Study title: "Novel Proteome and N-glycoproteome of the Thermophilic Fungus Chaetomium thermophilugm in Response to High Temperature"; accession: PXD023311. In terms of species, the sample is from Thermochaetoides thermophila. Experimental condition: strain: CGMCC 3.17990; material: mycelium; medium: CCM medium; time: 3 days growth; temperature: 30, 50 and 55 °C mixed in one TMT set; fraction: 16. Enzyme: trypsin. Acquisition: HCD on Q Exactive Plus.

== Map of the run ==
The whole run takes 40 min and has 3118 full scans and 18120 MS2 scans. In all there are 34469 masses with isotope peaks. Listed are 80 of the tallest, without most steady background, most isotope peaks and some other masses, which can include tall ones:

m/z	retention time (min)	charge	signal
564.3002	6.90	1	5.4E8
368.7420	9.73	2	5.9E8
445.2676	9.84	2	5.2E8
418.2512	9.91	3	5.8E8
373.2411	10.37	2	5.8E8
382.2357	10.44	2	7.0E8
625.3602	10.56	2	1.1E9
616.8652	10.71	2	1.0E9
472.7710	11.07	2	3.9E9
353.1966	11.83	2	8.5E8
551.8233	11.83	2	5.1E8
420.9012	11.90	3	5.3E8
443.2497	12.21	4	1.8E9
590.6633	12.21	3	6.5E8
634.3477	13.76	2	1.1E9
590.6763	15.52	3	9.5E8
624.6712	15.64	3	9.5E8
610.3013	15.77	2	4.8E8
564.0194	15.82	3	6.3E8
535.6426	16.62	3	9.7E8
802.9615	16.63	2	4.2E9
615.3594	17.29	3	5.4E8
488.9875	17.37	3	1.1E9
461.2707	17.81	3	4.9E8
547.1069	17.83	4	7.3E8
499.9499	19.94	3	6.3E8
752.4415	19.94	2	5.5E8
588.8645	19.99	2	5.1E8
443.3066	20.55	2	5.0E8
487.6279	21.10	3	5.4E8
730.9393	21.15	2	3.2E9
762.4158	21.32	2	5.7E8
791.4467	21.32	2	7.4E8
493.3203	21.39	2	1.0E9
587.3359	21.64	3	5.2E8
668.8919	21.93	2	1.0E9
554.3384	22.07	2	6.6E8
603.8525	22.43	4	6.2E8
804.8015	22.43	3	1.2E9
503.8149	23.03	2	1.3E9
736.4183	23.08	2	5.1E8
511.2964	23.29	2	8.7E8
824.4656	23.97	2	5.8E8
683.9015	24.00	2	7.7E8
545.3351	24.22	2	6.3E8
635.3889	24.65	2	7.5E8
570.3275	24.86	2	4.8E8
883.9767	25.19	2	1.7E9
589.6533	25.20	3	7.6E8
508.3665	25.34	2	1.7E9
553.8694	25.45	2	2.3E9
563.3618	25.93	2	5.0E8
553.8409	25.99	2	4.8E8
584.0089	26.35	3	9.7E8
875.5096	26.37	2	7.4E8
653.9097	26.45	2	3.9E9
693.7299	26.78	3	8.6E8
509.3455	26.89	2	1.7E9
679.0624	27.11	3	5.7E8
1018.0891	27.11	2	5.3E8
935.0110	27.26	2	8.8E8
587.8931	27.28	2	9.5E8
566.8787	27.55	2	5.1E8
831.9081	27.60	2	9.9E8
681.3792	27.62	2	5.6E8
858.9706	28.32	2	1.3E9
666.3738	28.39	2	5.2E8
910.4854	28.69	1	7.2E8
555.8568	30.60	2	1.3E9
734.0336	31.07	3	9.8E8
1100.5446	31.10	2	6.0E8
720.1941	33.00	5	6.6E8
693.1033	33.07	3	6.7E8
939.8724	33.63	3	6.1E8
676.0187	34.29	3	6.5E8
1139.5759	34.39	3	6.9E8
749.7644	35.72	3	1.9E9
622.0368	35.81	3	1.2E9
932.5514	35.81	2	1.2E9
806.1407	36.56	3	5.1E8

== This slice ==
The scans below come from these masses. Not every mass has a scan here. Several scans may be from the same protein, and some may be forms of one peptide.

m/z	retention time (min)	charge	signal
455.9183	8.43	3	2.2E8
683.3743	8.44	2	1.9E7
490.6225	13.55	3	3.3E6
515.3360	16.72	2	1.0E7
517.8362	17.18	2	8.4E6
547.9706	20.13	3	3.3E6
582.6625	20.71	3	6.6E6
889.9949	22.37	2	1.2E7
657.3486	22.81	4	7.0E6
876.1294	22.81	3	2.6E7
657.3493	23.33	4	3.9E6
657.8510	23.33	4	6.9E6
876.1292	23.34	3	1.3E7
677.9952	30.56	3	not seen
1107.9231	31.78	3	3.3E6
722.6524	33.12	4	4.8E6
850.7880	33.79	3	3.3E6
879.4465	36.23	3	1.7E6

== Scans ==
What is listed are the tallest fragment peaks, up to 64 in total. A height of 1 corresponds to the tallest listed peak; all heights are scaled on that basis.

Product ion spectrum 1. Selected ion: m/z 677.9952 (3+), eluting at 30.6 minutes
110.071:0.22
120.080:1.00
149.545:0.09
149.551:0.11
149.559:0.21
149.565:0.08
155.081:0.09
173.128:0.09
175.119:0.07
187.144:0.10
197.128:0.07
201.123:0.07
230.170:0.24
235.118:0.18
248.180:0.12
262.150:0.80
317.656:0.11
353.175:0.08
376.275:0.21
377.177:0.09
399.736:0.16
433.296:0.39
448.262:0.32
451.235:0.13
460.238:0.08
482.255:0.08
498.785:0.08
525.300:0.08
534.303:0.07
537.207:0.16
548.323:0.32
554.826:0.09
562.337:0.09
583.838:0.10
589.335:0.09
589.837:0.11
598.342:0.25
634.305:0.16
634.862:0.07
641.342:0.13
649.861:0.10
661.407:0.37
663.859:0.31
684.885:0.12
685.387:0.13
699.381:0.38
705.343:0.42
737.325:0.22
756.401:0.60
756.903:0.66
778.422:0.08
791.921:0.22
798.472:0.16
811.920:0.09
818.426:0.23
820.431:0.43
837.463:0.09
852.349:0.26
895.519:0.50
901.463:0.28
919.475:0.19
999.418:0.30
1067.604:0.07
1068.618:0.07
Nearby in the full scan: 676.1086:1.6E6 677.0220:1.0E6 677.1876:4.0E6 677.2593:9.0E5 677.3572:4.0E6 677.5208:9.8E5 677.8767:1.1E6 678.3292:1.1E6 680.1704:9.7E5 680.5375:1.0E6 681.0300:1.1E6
Peaks accounted for: 175.119 y1 +R; 262.150 y2 +S; 377.177 y3 +N(+0.98); 537.207 y4 +C(+57.02); 737.325 y6 +SI; 852.349 y7 +D; 999.418 y8 +F; 634.305 b3 +(+229.16)-M(+15.99)QE; 705.343 b4 +A; 818.426 b5 +L; 919.475 b6 +T; 641.342 b4-CH4SO; 901.463 b6-H2O; 120.080 imm F; 230.170 whole tag
Ranking:
#1 (+229.16)-M(+15.99)QEALTLFDSIC(+57.02)N(+0.98)SR isolated at M+1 (confidence 55%)
Protein: Uncharacterized protein (CTHT_0022920, G0S4I2, Chaetomium thermophilum), if the peptide is right

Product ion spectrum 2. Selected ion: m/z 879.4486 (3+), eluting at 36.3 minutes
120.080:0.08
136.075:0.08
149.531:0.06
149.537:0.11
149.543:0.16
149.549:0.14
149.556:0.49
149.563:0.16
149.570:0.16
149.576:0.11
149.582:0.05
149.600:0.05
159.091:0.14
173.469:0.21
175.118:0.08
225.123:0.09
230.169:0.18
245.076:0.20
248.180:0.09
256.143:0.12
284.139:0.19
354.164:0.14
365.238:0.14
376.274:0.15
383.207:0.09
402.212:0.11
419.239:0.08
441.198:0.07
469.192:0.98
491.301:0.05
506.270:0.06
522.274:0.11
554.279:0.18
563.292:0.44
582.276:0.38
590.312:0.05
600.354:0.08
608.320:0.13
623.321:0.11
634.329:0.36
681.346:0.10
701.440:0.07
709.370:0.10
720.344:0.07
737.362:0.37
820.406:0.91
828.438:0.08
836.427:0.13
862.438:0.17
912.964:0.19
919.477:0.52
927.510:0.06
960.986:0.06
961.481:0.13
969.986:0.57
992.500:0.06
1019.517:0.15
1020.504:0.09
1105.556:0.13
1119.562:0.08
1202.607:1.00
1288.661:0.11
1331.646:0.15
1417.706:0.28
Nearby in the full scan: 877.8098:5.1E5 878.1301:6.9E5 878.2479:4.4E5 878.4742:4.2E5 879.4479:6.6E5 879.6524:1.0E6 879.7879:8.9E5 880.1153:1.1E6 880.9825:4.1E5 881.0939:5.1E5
Peaks accounted for: 175.118 y1 +R; 419.239 y3 +PF; 506.270 y4 +S; 563.292 y5 +G; 634.329 y6 +A; 820.406 y7 +W; 919.477 y8 +V; 1105.556 y9 +W; 1202.607 y10 +P; 1331.646 y11 +E; 961.481 y16 2+; 600.354 b3 +(+229.16)-QLE; 402.212 y3-NH3; 1288.661 b9-NH3; 1417.706 b10-NH3; 383.207 PWV internal; 120.080 imm F; 136.075 imm Y; 159.091 imm W; 230.169 whole tag
Ranking:
#1 (+229.16)-QLEDLVNTYEPWVWAGSPFR (confidence 99%)
Protein: Carboxylic ester hydrolase (CTHT_0020750, G0S3E7, Chaetomium thermophilum)

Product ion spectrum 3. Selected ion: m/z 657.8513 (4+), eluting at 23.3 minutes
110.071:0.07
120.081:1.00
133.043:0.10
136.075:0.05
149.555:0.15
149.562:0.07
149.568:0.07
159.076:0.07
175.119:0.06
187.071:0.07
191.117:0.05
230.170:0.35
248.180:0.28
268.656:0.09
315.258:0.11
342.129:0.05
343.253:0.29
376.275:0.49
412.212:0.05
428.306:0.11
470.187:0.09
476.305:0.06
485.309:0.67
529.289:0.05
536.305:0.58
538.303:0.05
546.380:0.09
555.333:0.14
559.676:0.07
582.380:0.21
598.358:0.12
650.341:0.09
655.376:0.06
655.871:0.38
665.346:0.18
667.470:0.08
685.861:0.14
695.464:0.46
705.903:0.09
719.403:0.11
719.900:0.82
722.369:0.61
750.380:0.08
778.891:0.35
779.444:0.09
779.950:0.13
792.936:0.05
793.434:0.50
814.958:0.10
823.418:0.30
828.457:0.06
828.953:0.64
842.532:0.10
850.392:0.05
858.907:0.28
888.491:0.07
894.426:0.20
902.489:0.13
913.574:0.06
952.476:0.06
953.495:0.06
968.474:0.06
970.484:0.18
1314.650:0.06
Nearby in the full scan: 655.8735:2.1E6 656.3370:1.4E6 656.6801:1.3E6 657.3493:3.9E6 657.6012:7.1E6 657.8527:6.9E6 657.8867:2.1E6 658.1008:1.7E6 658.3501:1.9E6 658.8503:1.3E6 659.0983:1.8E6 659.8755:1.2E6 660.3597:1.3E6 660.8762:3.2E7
Peaks accounted for: 376.275 y1 +K(+229.16); 536.305 y2 +C(+57.02); 268.656 y2 2+; 665.346 y3 +E; 722.369 y4 +G; 823.418 y5 +T; 412.212 y5 2+; 970.484 y6 +F; 343.253 b1 +(+229.16)-I; 555.333 b3 +PD; 485.309 b5 2+ +GK(+229.16); 598.358 b7 2+ +PE; 655.871 b8 2+ +N(+0.98); 719.900 b9 2+ +Q; 793.434 b10 2+ +F; 828.953 b11 2+ +A; 902.489 b12 2+ +F; 952.476 y6-H2O; 476.305 b5-H2O 2+; 315.258 a1; 159.076 TG internal; 187.071 GE internal; 342.129 PEN(+0.98) internal; 470.187 PEN(+0.98)Q internal; 120.081 imm F; 133.043 imm C(cam); 230.170 whole tag
Ranking:
#1 (+229.16)-IPDGK(+229.16)PEN(+0.98)QFAFTGEC(+57.02)K(+229.16) isolated at M+2 (confidence 75%)
#2 (+229.16)-IPDGK(+229.16)PENQ(+0.98)FAFTGEC(+57.02)K(+229.16) isolated at M+2 (confidence 10%)
Protein: Inorganic pyrophosphatase (CTHT_0054290, G0SBP3, Chaetomium thermophilum)

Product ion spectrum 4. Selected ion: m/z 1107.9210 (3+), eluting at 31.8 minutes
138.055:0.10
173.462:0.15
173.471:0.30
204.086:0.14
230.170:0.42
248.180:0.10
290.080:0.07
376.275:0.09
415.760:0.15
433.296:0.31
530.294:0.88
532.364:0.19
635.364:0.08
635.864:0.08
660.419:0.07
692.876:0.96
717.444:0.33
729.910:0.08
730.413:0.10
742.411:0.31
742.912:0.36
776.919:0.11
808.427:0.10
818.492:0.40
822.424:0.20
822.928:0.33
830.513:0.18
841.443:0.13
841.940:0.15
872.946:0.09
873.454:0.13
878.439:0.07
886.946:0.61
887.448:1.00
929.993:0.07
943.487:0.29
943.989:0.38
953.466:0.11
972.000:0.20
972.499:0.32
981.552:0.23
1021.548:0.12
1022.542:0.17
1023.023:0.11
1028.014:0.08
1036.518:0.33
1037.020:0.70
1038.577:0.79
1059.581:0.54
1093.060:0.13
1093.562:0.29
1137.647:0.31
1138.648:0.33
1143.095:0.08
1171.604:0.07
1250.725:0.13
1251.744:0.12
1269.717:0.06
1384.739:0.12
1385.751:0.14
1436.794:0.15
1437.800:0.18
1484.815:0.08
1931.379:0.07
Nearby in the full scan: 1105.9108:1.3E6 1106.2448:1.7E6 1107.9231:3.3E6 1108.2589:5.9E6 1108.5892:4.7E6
Peaks accounted for: no ion series assigned
Ranking: no reliable match

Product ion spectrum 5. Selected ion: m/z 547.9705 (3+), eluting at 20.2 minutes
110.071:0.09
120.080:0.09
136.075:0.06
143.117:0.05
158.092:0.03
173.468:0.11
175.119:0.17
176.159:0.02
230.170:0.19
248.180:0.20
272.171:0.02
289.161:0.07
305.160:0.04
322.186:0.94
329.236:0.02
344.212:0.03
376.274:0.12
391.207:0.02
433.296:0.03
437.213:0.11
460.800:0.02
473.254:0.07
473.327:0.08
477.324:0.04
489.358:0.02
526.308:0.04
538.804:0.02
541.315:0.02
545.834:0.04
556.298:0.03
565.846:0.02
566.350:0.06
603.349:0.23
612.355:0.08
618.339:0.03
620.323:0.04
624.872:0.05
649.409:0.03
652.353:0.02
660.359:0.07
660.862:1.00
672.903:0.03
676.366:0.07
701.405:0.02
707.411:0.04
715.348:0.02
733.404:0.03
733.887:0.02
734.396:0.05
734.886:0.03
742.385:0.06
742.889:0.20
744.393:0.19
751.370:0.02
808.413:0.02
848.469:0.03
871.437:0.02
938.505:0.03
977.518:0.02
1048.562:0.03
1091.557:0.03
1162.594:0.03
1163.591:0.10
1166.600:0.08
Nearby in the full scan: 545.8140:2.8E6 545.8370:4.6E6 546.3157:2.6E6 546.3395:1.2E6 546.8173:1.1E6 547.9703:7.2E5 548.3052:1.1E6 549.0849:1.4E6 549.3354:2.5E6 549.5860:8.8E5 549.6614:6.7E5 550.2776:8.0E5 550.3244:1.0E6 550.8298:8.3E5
Peaks accounted for: 175.119 y1 +R; 322.186 y2 +F; 437.213 y3 +D; 344.212 b1 +(+229.16)-N; 473.254 b2 +E; 620.323 b3 +F; 733.404 b4 +I; 545.834 b5 2+ +K(+229.16); 603.349 b6 2+ +D; 660.862 b7 2+ +D; 734.396 b8 2+ +F; 158.092 y1-NH3; 305.160 y2-NH3; 652.353 b7-NH3 2+; 701.405 IK(+229.16)DD internal; 120.080 imm F; 230.170 whole tag
Ranking:
#1 (+229.16)-NEFIK(+229.16)DDFR (confidence 99%)
Protein: Carboxylic ester hydrolase (CTHT_0020750, G0S3E7, Chaetomium thermophilum)

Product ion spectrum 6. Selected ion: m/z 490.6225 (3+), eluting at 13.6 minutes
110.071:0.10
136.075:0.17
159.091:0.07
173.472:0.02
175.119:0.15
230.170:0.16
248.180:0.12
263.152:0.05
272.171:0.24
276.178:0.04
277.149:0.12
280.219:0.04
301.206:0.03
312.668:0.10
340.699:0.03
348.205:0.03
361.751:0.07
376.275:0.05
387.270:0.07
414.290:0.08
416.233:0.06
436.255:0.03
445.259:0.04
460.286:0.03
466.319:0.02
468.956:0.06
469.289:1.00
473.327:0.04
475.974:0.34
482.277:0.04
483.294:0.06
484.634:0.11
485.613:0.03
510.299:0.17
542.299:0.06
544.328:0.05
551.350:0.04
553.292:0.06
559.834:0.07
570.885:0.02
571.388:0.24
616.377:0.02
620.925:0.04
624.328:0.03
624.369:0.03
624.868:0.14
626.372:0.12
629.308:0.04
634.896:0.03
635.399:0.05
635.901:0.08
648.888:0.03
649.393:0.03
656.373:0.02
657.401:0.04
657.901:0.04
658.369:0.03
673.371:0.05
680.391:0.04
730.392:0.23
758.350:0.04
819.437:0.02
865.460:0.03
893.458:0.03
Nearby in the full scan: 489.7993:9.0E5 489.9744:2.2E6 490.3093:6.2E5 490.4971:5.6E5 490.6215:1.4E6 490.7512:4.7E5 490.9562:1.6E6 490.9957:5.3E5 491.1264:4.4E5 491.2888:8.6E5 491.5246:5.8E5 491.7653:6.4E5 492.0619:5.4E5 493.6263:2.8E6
Peaks accounted for: 175.119 y1 +R; 387.270 y3 +VI; 542.299 b5 2+; 656.373 y6-CH4SO; 819.437 y7-CH4SO; 469.289 precursor-CH4SO 3+; 136.075 imm Y; 230.170 whole tag
Ranking:
#1 (+229.16)-K(+229.16)YAM(+15.99)DVIR (confidence 90%)
Protein: Inorganic pyrophosphatase (CTHT_0054290, G0SBP3, Chaetomium thermophilum)

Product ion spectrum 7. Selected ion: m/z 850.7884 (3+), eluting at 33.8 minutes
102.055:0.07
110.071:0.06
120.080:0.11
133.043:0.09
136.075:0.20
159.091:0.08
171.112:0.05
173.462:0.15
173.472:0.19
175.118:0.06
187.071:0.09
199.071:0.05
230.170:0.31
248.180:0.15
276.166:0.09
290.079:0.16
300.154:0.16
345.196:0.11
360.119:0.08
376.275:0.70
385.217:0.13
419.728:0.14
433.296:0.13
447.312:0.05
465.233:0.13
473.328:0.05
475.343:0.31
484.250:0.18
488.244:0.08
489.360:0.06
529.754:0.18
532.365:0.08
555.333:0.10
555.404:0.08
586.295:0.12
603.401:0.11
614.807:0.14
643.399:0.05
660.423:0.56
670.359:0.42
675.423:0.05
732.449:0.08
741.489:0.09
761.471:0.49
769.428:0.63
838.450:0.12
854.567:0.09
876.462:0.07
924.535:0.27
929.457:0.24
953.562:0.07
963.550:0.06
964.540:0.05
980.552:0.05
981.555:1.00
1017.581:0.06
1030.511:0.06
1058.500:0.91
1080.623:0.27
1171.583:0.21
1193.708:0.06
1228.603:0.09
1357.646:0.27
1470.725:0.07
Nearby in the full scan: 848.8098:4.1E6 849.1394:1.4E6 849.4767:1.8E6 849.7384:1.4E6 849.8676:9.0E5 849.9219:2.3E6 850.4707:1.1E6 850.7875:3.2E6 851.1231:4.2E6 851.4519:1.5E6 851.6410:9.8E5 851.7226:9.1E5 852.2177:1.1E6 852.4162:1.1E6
Peaks accounted for: 376.275 y1 +K(+229.16); 475.343 y2 +V; 603.401 y3 +Q; 660.423 y4 +G; 761.471 y5 +T; 924.535 y6 +Y; 981.555 y7 +G; 1080.623 y8 +V; 1193.708 y9 +L; 345.196 b1 +(+229.16)-D; 555.333 b3 +PL; 670.359 b4 +D; 769.428 b5 +V; 929.457 b6 +C(+57.02); 1058.500 b7 +E; 1171.583 b8 +I; 1228.603 b9 +G; 1357.646 b10 +E; 1470.725 b11 +L; 643.399 y4-NH3; 963.550 y7-H2O; 1030.511 a7; 171.112 IG internal; 187.071 GE internal; 290.079 C(+57.02)E internal; 300.154 EIG internal; 102.055 imm E; 133.043 imm C(cam); 136.075 imm Y; 230.170 whole tag
Ranking:
#1 (+229.16)-DPLDVC(+57.02)EIGELVGYTGQVK(+229.16) (confidence 99%)
Protein: Inorganic pyrophosphatase (CTHT_0054290, G0SBP3, Chaetomium thermophilum)

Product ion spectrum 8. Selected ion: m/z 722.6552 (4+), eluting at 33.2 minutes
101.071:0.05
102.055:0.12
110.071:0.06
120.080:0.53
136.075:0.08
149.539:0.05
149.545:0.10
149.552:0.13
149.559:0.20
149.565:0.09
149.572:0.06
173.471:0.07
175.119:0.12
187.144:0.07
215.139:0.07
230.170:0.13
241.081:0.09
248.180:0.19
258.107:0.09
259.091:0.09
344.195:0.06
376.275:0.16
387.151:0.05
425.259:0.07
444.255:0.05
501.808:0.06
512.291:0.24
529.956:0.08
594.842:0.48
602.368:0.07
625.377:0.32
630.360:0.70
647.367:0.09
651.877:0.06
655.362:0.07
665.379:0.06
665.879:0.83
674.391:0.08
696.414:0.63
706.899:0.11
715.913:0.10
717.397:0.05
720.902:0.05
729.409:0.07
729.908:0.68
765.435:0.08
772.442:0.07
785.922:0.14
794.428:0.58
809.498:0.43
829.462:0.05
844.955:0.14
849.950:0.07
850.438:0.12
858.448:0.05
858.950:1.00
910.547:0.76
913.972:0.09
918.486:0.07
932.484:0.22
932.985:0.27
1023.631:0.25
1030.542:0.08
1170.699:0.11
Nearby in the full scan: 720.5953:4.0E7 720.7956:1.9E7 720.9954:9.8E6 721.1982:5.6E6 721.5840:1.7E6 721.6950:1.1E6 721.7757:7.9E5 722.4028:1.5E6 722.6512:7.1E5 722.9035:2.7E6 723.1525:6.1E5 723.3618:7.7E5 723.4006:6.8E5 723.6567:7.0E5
Peaks accounted for: 175.119 y1 +R; 425.259 y3 +HL; 512.291 y4 +S; 625.377 y5 +L; 696.414 y6 +A; 809.498 y7 +L; 910.547 y8 +T; 1023.631 y9 +L; 1170.699 y10 +F; 501.808 b5 2+; 594.842 b7 2+ +AD; 630.360 b8 2+ +A; 665.879 b9 2+ +A; 729.908 b10 2+ +Q; 794.428 b11 2+ +E; 858.950 b12 2+ +E; 932.484 b13 2+ +F; 720.902 b10-H2O 2+; 785.922 b11-NH3 2+; 850.438 b12-NH3 2+; 1030.542 b15-H2O 2+; 187.144 LT-CO internal; 215.139 LT internal; 241.081 EE-H2O internal; 258.107 QE internal; 259.091 EE internal; 387.151 QEE internal; 101.071 imm Q; 102.055 imm E; 110.071 imm H; 120.080 imm F; 230.170 whole tag; 932.985 b13 2+ isotope
Ranking:
#1 (+229.16)-K(+229.16)FPGNADAAQEEFLTLALSHLR isolated at M+1 (confidence 99%)
Protein: III C-methyltransferase-like protein (CTHT_0001170, G0RZ00, Chaetomium thermophilum)

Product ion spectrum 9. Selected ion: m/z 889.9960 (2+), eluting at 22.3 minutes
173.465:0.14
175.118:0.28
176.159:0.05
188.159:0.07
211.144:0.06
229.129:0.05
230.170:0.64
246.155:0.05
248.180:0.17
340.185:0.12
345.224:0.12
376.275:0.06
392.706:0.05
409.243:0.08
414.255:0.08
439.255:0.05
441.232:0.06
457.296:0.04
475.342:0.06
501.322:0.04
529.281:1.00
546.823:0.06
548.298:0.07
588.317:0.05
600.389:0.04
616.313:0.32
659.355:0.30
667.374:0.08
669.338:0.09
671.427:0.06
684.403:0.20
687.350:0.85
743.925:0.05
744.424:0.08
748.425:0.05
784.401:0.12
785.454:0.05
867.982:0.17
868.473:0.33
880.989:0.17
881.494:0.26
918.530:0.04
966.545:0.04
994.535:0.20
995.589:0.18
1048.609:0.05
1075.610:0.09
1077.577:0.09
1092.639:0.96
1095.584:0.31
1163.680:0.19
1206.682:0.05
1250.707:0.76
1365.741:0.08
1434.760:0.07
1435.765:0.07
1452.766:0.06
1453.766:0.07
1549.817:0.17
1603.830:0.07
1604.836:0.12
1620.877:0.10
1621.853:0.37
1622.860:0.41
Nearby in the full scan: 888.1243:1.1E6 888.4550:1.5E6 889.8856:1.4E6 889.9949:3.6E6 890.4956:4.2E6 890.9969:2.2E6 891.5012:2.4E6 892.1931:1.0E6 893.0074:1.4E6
Peaks accounted for: 175.118 y1 +R; 246.155 y2 +A; 345.224 y3 +V; 684.403 y6 +PLE; 785.454 y7 +T; 995.589 y9 +PI; 1092.639 y10 +P; 546.823 y10 2+; 1163.680 y11 +A; 1250.707 y12 +S; 1365.741 y13 +D; 1452.766 y14 +S; 414.255 b2 +(+229.16)-PS; 529.281 b3 +D; 616.313 b4 +S; 687.350 b5 +A; 784.401 b6 +P; 994.535 b8 +PI; 1095.584 b9 +T; 1434.760 b12 +PLE; 229.129 y2-NH3; 667.374 y6-NH3; 1075.610 y10-NH3; 669.338 b5-H2O; 1077.577 b9-H2O; 588.317 a4; 659.355 a5; 966.545 a8; 880.989 precursor-H2O 2+; 211.144 PI internal; 340.185 PLE internal; 409.243 PPIT internal; 439.255 PLEV internal; 441.232 TPLE internal; 230.170 whole tag; 881.494 precursor-H2O 2+ isotope; 1435.765 b12 isotope; 1453.766 y14 isotope
Ranking:
#1 (+229.16)-PSDSAPPITPLEVAR (confidence 99%)
Protein: Uncharacterized protein (CTHT_0071030, G0SFJ2, Chaetomium thermophilum)

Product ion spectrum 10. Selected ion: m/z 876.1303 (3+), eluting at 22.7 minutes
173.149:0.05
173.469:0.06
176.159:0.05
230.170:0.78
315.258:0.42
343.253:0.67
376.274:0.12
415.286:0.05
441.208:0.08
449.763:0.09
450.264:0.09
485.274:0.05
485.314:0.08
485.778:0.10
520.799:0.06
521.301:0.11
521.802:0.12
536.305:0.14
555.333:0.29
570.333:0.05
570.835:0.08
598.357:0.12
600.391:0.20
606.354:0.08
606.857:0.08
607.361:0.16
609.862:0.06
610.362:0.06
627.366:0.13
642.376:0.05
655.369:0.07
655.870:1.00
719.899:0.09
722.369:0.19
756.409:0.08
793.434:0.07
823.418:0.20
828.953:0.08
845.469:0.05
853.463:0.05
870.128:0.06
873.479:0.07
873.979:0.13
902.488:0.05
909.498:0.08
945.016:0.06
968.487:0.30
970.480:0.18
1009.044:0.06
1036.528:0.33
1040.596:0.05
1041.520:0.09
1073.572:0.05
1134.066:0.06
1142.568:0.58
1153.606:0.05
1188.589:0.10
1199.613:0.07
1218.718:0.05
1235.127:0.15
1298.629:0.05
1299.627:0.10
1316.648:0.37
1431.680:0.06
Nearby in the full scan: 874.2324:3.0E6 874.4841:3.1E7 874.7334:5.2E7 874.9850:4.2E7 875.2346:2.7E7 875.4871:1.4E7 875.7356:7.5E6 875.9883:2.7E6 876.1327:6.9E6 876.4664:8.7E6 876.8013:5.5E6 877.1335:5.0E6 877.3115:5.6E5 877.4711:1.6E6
Peaks accounted for: 376.274 y1 +K(+229.16); 536.305 y2 +C(+57.02); 722.369 y4 +GE; 823.418 y5 +T; 970.480 y6 +F; 1041.520 y7 +A; 1188.589 y8 +F; 1316.648 y9 +Q; 1431.680 y10 +N(+0.98); 1036.528 y14 2+; 1142.568 y16 2+ +PD; 343.253 b1 +(+229.16)-I; 555.333 b3 +PD; 485.314 b5 2+ +GK(+229.16); 598.357 b7 2+ +PE; 655.870 b8 2+ +N(+0.98); 719.899 b9 2+ +Q; 793.434 b10 2+ +F; 828.953 b11 2+ +A; 902.488 b12 2+ +F; 1298.629 y9-H2O; 1299.627 y9-NH3; 315.258 a1; 870.128 precursor-H2O 3+; 415.286 GK(+229.16) internal; 627.366 PDGK(+229.16) internal; 853.463 PDGK(+229.16)PE internal; 230.170 whole tag
Ranking:
#1 (+229.16)-IPDGK(+229.16)PEN(+0.98)QFAFTGEC(+57.02)K(+229.16) (confidence 98%)
Protein: Inorganic pyrophosphatase (CTHT_0054290, G0SBP3, Chaetomium thermophilum)

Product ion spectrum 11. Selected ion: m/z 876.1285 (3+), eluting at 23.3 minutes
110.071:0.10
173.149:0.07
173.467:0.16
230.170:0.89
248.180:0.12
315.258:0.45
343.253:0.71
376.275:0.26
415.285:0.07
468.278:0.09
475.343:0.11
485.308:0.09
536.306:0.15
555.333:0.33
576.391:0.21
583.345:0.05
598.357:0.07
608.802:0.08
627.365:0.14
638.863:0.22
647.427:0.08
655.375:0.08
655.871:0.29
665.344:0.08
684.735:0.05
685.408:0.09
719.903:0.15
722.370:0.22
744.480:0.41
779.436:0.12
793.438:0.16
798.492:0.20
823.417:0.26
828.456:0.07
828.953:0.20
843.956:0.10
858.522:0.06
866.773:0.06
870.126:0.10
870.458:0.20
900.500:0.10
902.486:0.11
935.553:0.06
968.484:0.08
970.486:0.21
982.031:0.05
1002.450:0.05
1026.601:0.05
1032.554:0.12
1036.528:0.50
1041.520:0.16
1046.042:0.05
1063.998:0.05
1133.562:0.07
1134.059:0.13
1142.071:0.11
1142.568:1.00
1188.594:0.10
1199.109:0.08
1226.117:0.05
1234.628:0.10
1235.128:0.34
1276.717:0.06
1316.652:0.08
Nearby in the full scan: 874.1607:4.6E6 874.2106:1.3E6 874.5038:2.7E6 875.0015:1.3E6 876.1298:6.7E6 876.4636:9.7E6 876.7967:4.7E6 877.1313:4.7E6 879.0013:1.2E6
The same precursor as scan 10. Recurring here: that scan's y4, y5, y6, y7, y8, y9, y14 2+ and y16 2+.
Peaks accounted for: 376.275 y1 +K(+229.16); 536.306 y2 +C(+57.02); 665.344 y3 +E; 722.370 y4 +G; 823.417 y5 +T; 970.486 y6 +F; 1041.520 y7 +A; 1188.594 y8 +F; 1316.652 y9 +Q; 1036.528 y14 2+; 1142.568 y16 2+ +PD; 343.253 b1 +(+229.16)-I; 555.333 b3 +PD; 485.308 b5 2+ +GK(+229.16); 598.357 b7 2+ +PE; 655.871 b8 2+ +N(+0.98); 719.903 b9 2+ +Q; 793.438 b10 2+ +F; 828.953 b11 2+ +A; 902.486 b12 2+ +F; 1046.042 b15 2+ +TGE; 1133.562 y16-H2O 2+; 1134.059 y16-NH3 2+; 315.258 a1; 870.126 precursor-H2O 3+; 870.458 precursor-NH3 3+; 415.285 GK(+229.16) internal; 627.365 PDGK(+229.16) internal; 230.170 whole tag
Ranking:
#1 (+229.16)-IPDGK(+229.16)PEN(+0.98)QFAFTGEC(+57.02)K(+229.16) (confidence 95%)
Protein: Inorganic pyrophosphatase (CTHT_0054290, G0SBP3, Chaetomium thermophilum)

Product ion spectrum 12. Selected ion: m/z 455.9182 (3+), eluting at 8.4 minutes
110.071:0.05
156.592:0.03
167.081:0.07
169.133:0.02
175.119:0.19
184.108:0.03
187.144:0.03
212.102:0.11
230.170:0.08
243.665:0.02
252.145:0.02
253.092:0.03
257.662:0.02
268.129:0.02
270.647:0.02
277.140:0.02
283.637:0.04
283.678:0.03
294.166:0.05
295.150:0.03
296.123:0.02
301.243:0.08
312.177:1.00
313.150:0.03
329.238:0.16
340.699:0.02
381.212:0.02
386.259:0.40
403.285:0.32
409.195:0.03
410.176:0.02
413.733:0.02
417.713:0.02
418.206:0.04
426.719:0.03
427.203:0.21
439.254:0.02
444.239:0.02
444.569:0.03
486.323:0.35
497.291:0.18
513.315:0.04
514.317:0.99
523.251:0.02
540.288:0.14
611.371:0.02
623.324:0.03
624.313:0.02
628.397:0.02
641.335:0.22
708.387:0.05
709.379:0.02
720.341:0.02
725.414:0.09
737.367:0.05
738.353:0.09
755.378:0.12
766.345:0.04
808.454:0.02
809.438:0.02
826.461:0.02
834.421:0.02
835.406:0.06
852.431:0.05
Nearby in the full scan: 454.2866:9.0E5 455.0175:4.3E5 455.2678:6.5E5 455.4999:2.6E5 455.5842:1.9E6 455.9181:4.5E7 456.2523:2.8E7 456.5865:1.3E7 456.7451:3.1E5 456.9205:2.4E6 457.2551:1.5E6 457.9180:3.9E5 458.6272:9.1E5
Peaks accounted for: 175.119 y1 +R; 312.177 y2 +H; 156.592 y2 2+; 427.203 y3 +D; 540.288 y4 +I; 270.647 y4 2+; 641.335 y5 +T; 755.378 y6 +N; 852.431 y7 +P; 426.719 y7 2+; 329.238 b1 +(+229.16)-V; 386.259 b2 +G; 514.317 b3 +Q; 611.371 b4 +P; 725.414 b5 +N; 826.461 b6 +T; 294.166 y2-H2O; 295.150 y2-NH3; 409.195 y3-H2O; 410.176 y3-NH3; 623.324 y5-H2O; 624.313 y5-NH3; 737.367 y6-H2O; 738.353 y6-NH3; 834.421 y7-H2O; 835.406 y7-NH3; 417.713 y7-H2O 2+; 418.206 y7-NH3 2+; 497.291 b3-NH3; 708.387 b5-NH3; 808.454 b6-H2O; 809.438 b6-NH3; 301.243 a1; 486.323 a3; 184.108 PN-CO internal; 212.102 PN internal; 253.092 DH internal; 313.150 PNT internal; 110.071 imm H; 230.170 whole tag
Ranking:
#1 (+229.16)-VGQPNTIDHR (confidence 99%)
Protein: Inorganic pyrophosphatase (CTHT_0054290, G0SBP3, Chaetomium thermophilum)

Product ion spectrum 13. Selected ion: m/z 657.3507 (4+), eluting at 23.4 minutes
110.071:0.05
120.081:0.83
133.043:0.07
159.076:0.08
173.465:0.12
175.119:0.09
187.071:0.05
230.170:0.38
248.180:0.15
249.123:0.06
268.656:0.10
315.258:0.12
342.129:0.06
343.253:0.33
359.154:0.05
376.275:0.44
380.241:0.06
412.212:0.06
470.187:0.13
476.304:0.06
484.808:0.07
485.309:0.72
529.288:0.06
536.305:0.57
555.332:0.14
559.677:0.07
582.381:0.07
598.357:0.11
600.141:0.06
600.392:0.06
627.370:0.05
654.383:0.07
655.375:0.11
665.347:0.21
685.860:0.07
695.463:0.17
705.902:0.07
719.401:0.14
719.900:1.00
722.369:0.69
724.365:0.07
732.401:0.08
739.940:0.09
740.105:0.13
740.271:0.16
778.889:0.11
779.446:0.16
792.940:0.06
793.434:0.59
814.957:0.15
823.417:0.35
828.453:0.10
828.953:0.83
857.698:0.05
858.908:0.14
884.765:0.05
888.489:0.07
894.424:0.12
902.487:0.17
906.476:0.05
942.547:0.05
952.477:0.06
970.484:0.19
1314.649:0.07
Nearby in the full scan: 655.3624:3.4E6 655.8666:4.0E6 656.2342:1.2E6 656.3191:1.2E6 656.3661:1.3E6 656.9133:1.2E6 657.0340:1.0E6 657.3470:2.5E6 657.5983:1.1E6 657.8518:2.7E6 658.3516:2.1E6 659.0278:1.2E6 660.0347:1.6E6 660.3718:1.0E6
Same neutral mass as scan 10, at another charge. A modification may sit on another residue here, which would move the fragments between the two sites. The peaks in common include scan 10's b10 2+, b11 2+, b12 2+, y1, y2, y4, y5 and y6.
Peaks accounted for: 376.275 y1 +K(+229.16); 536.305 y2 +C(+57.02); 268.656 y2 2+; 665.347 y3 +E; 722.369 y4 +G; 823.417 y5 +T; 412.212 y5 2+; 970.484 y6 +F; 343.253 b1 +(+229.16)-I; 555.332 b3 +PD; 485.309 b5 2+ +GK(+229.16); 598.357 b7 2+ +PE; 655.375 b8 2+ +N; 719.900 b9 2+ +Q(+0.98); 793.434 b10 2+ +F; 828.953 b11 2+ +A; 902.487 b12 2+ +F; 952.477 y6-H2O; 476.304 b5-H2O 2+; 315.258 a1; 159.076 TG internal; 187.071 GE internal; 249.123 FT internal; 470.187 PENQ(+0.98) internal; 120.081 imm F; 133.043 imm C(cam); 230.170 whole tag
Ranking:
#1 (+229.16)-IPDGK(+229.16)PENQ(+0.98)FAFTGEC(+57.02)K(+229.16) (confidence 60%)
#2 (+229.16)-IPDGK(+229.16)PEN(+0.98)QFAFTGEC(+57.02)K(+229.16) (confidence 30%)
Same sequence; the site is what is uncertain.
Protein: Inorganic pyrophosphatase (CTHT_0054290, G0SBP3, Chaetomium thermophilum)

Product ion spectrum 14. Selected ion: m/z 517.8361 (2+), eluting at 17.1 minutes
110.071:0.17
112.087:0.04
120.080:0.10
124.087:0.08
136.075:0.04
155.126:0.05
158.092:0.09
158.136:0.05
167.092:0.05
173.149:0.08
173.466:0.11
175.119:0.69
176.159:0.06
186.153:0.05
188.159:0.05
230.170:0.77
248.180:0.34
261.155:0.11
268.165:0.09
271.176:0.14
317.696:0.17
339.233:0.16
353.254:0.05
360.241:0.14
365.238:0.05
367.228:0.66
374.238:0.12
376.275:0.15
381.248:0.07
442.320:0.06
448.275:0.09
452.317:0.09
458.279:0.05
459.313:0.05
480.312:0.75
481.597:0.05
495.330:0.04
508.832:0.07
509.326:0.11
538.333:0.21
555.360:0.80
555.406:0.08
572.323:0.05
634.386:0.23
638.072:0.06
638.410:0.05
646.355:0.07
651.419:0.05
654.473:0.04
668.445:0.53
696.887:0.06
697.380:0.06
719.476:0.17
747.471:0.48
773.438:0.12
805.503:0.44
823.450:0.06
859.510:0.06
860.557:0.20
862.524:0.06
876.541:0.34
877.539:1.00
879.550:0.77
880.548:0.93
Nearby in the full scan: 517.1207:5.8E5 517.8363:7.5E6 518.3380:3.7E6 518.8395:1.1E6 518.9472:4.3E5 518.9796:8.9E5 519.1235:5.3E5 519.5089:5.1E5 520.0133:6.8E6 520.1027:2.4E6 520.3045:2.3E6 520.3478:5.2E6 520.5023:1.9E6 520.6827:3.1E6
Peaks accounted for: 175.119 y1 +R; 555.360 y5; 668.445 y6 +L; 367.228 b1 +(+229.16)-H; 480.312 b2 +L; 634.386 b4 +PG; 317.696 b4 2+; 747.471 b5 +L; 374.238 b5 2+; 860.557 b6 +L; 158.092 y1-NH3; 271.176 y2-NH3; 538.333 y5-NH3; 651.419 y6-NH3; 339.233 a1; 452.317 a2; 719.476 a5; 508.832 precursor-H2O 2+; 509.326 precursor-NH3 2+; 268.165 LPG internal; 381.248 LPGL internal; 110.071 imm H; 112.087 imm R-NH3; 230.170 whole tag
Ranking:
#1 (+229.16)-HLPGLLR (confidence 90%)
Protein: Inorganic pyrophosphatase (CTHT_0054290, G0SBP3, Chaetomium thermophilum)

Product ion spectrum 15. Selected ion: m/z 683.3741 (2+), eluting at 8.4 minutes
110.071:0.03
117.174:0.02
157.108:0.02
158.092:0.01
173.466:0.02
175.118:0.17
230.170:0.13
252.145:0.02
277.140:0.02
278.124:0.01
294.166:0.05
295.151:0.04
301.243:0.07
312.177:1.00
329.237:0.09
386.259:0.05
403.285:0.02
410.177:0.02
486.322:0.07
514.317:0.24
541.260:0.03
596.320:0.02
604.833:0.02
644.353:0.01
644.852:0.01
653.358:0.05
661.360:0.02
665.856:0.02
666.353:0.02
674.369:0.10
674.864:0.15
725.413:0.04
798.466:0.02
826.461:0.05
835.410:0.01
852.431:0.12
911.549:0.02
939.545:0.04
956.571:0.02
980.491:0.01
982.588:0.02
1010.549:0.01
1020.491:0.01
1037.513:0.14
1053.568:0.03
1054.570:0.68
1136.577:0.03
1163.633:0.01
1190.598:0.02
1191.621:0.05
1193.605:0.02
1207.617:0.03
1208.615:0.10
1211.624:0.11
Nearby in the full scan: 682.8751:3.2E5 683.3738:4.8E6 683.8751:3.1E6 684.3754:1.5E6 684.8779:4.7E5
Same neutral mass as scan 12, in a different charge state and at about the same time. The peaks in common include that scan's b1, b2, b3, b5, b6, y1, y2 and y7.
Peaks accounted for: 175.118 y1 +R; 312.177 y2 +H; 852.431 y7; 980.491 y8 +Q; 1037.513 y9 +G; 329.237 b1 +(+229.16)-V; 386.259 b2 +G; 514.317 b3 +Q; 725.413 b5 +PN; 826.461 b6 +T; 939.545 b7 +I; 1054.570 b8 +D; 1191.621 b9 +H; 596.320 b9 2+; 157.108 y1-H2O; 158.092 y1-NH3; 294.166 y2-H2O; 295.151 y2-NH3; 410.177 y3-NH3; 835.410 y7-NH3; 1020.491 y9-NH3; 301.243 a1; 486.322 a3; 798.466 a6; 911.549 a7; 1163.633 a9; 674.369 precursor-H2O 2+; 674.864 precursor-NH3 2+; 541.260 PNTID internal; 110.071 imm H; 230.170 whole tag
Ranking:
#1 (+229.16)-VGQPNTIDHR (confidence 99%)
Protein: Inorganic pyrophosphatase (CTHT_0054290, G0SBP3, Chaetomium thermophilum)

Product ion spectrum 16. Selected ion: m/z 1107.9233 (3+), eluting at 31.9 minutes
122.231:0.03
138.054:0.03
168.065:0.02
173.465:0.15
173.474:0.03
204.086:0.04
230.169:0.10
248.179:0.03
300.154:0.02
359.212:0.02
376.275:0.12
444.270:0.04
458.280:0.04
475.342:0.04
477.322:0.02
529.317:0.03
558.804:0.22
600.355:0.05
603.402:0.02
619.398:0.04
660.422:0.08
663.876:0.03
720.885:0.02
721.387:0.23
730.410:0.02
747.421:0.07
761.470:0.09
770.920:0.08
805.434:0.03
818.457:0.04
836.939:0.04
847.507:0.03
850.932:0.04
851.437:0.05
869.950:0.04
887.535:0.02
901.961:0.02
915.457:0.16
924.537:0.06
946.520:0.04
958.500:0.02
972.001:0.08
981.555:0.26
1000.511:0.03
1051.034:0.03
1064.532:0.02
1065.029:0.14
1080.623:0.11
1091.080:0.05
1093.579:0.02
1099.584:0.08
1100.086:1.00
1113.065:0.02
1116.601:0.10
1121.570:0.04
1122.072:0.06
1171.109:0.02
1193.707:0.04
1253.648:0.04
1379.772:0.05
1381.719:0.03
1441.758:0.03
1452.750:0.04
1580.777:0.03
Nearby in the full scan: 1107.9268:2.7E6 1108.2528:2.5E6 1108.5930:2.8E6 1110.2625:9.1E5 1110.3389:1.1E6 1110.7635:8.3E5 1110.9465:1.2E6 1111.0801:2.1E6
Relative to scan 7, the neutral mass is about 771.40 Da heavier. Shared peaks include that scan's y2, y3, y4, y5, y6, y7, y8 and y9. Moved by the same mass: scan 7's b1 to 1116.601 (b6 here), b4 to 1441.758 (b9 here).
Peaks accounted for: 376.275 y1 +K(+229.16); 475.342 y2 +V; 603.402 y3 +Q; 660.422 y4 +G; 761.470 y5 +T; 924.537 y6 +Y; 981.555 y7 +G; 1080.623 y8 +V; 1193.707 y9 +L; 1379.772 y11 +GE; 887.535 b4; 444.270 b4 2+; 1116.601 b6 +ND; 558.804 b6 2+; 663.876 b8 2+ +PL; 1441.758 b9 +D; 721.387 b9 2+; 770.920 b10 2+ +V; 850.932 b11 2+ +C(+57.02); 915.457 b12 2+ +E; 972.001 b13 2+ +I; 1000.511 b14 2+ +G; 1065.029 b15 2+ +E; 1121.570 b16 2+ +L; 1171.109 b17 2+ +V; 1099.584 b6-NH3; 1113.065 b16-NH3 2+; 300.154 EIG internal; 230.169 whole tag; 851.437 b11 2+ isotope; 1122.072 b16 2+ isotope
Ranking:
#1 (+229.16)-AK(+229.16)GD(+57.02)NDPLDVC(+57.02)EIGELVGYTGQVK(+229.16) (confidence 70%)
Protein: Inorganic pyrophosphatase (CTHT_0054290, G0SBP3, Chaetomium thermophilum), if the peptide is right

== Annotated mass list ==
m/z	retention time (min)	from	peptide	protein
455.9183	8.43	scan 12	(+229.16)-VGQPNTIDHR	Inorganic pyrophosphatase (G0SBP3)
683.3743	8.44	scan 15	(+229.16)-VGQPNTIDHR	Inorganic pyrophosphatase (G0SBP3)
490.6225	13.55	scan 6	(+229.16)-K(+229.16)YAM(+15.99)DVIR	Inorganic pyrophosphatase (G0SBP3)
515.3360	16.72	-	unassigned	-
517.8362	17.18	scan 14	(+229.16)-HLPGLLR	Inorganic pyrophosphatase (G0SBP3)
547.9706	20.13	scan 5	(+229.16)-NEFIK(+229.16)DDFR	Carboxylic ester hydrolase (G0S3E7)
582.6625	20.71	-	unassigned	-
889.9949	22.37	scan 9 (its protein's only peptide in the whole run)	(+229.16)-PSDSAPPITPLEVAR	Uncharacterized protein (G0SFJ2) (rests on one peptide)
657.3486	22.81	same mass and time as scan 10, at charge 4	(+229.16)-IPDGK(+229.16)PEN(+0.98)QFAFTGEC(+57.02)K(+229.16)	Inorganic pyrophosphatase (G0SBP3)
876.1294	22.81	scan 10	(+229.16)-IPDGK(+229.16)PEN(+0.98)QFAFTGEC(+57.02)K(+229.16)	Inorganic pyrophosphatase (G0SBP3)
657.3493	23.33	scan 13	(+229.16)-IPDGK(+229.16)PENQ(+0.98)FAFTGEC(+57.02)K(+229.16) (site uncertain)	Inorganic pyrophosphatase (G0SBP3)
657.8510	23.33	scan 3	(+229.16)-IPDGK(+229.16)PEN(+0.98)QFAFTGEC(+57.02)K(+229.16) isolated at M+2 (uncertain)	Inorganic pyrophosphatase (G0SBP3)
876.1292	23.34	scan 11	(+229.16)-IPDGK(+229.16)PEN(+0.98)QFAFTGEC(+57.02)K(+229.16)	Inorganic pyrophosphatase (G0SBP3)
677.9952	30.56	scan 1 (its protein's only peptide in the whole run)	(+229.16)-M(+15.99)QEALTLFDSIC(+57.02)N(+0.98)SR isolated at M+1 (uncertain)	Uncharacterized protein (G0S4I2), if the peptide is right (rests on one peptide)
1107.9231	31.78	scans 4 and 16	(+229.16)-AK(+229.16)GD(+57.02)NDPLDVC(+57.02)EIGELVGYTGQVK(+229.16) (uncertain)	Inorganic pyrophosphatase (G0SBP3), if the peptide is right
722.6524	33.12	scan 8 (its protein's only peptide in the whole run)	(+229.16)-K(+229.16)FPGNADAAQEEFLTLALSHLR isolated at M+1	III C-methyltransferase-like protein (G0RZ00) (rests on one peptide)
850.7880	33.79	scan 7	(+229.16)-DPLDVC(+57.02)EIGELVGYTGQVK(+229.16)	Inorganic pyrophosphatase (G0SBP3)
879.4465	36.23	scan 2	(+229.16)-QLEDLVNTYEPWVWAGSPFR	Carboxylic ester hydrolase (G0S3E7)

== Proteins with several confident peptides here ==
- Scans 2 and 5: 2 peptides of Carboxylic ester hydrolase (CTHT_0020750, G0S3E7, Chaetomium thermophilum). These scans cover residues 404-423 and 552-560 of its 576 residues.
- Scans 3, 6, 7, 10, 11, 12, 13, 14 and 15: 5 peptides of Inorganic pyrophosphatase (CTHT_0054290, G0SBP3, Chaetomium thermophilum). These scans cover residues 106-115, 216-234, 276-282, 293-309 and 312-319 of its 386 residues. Scan 16 may belong here too.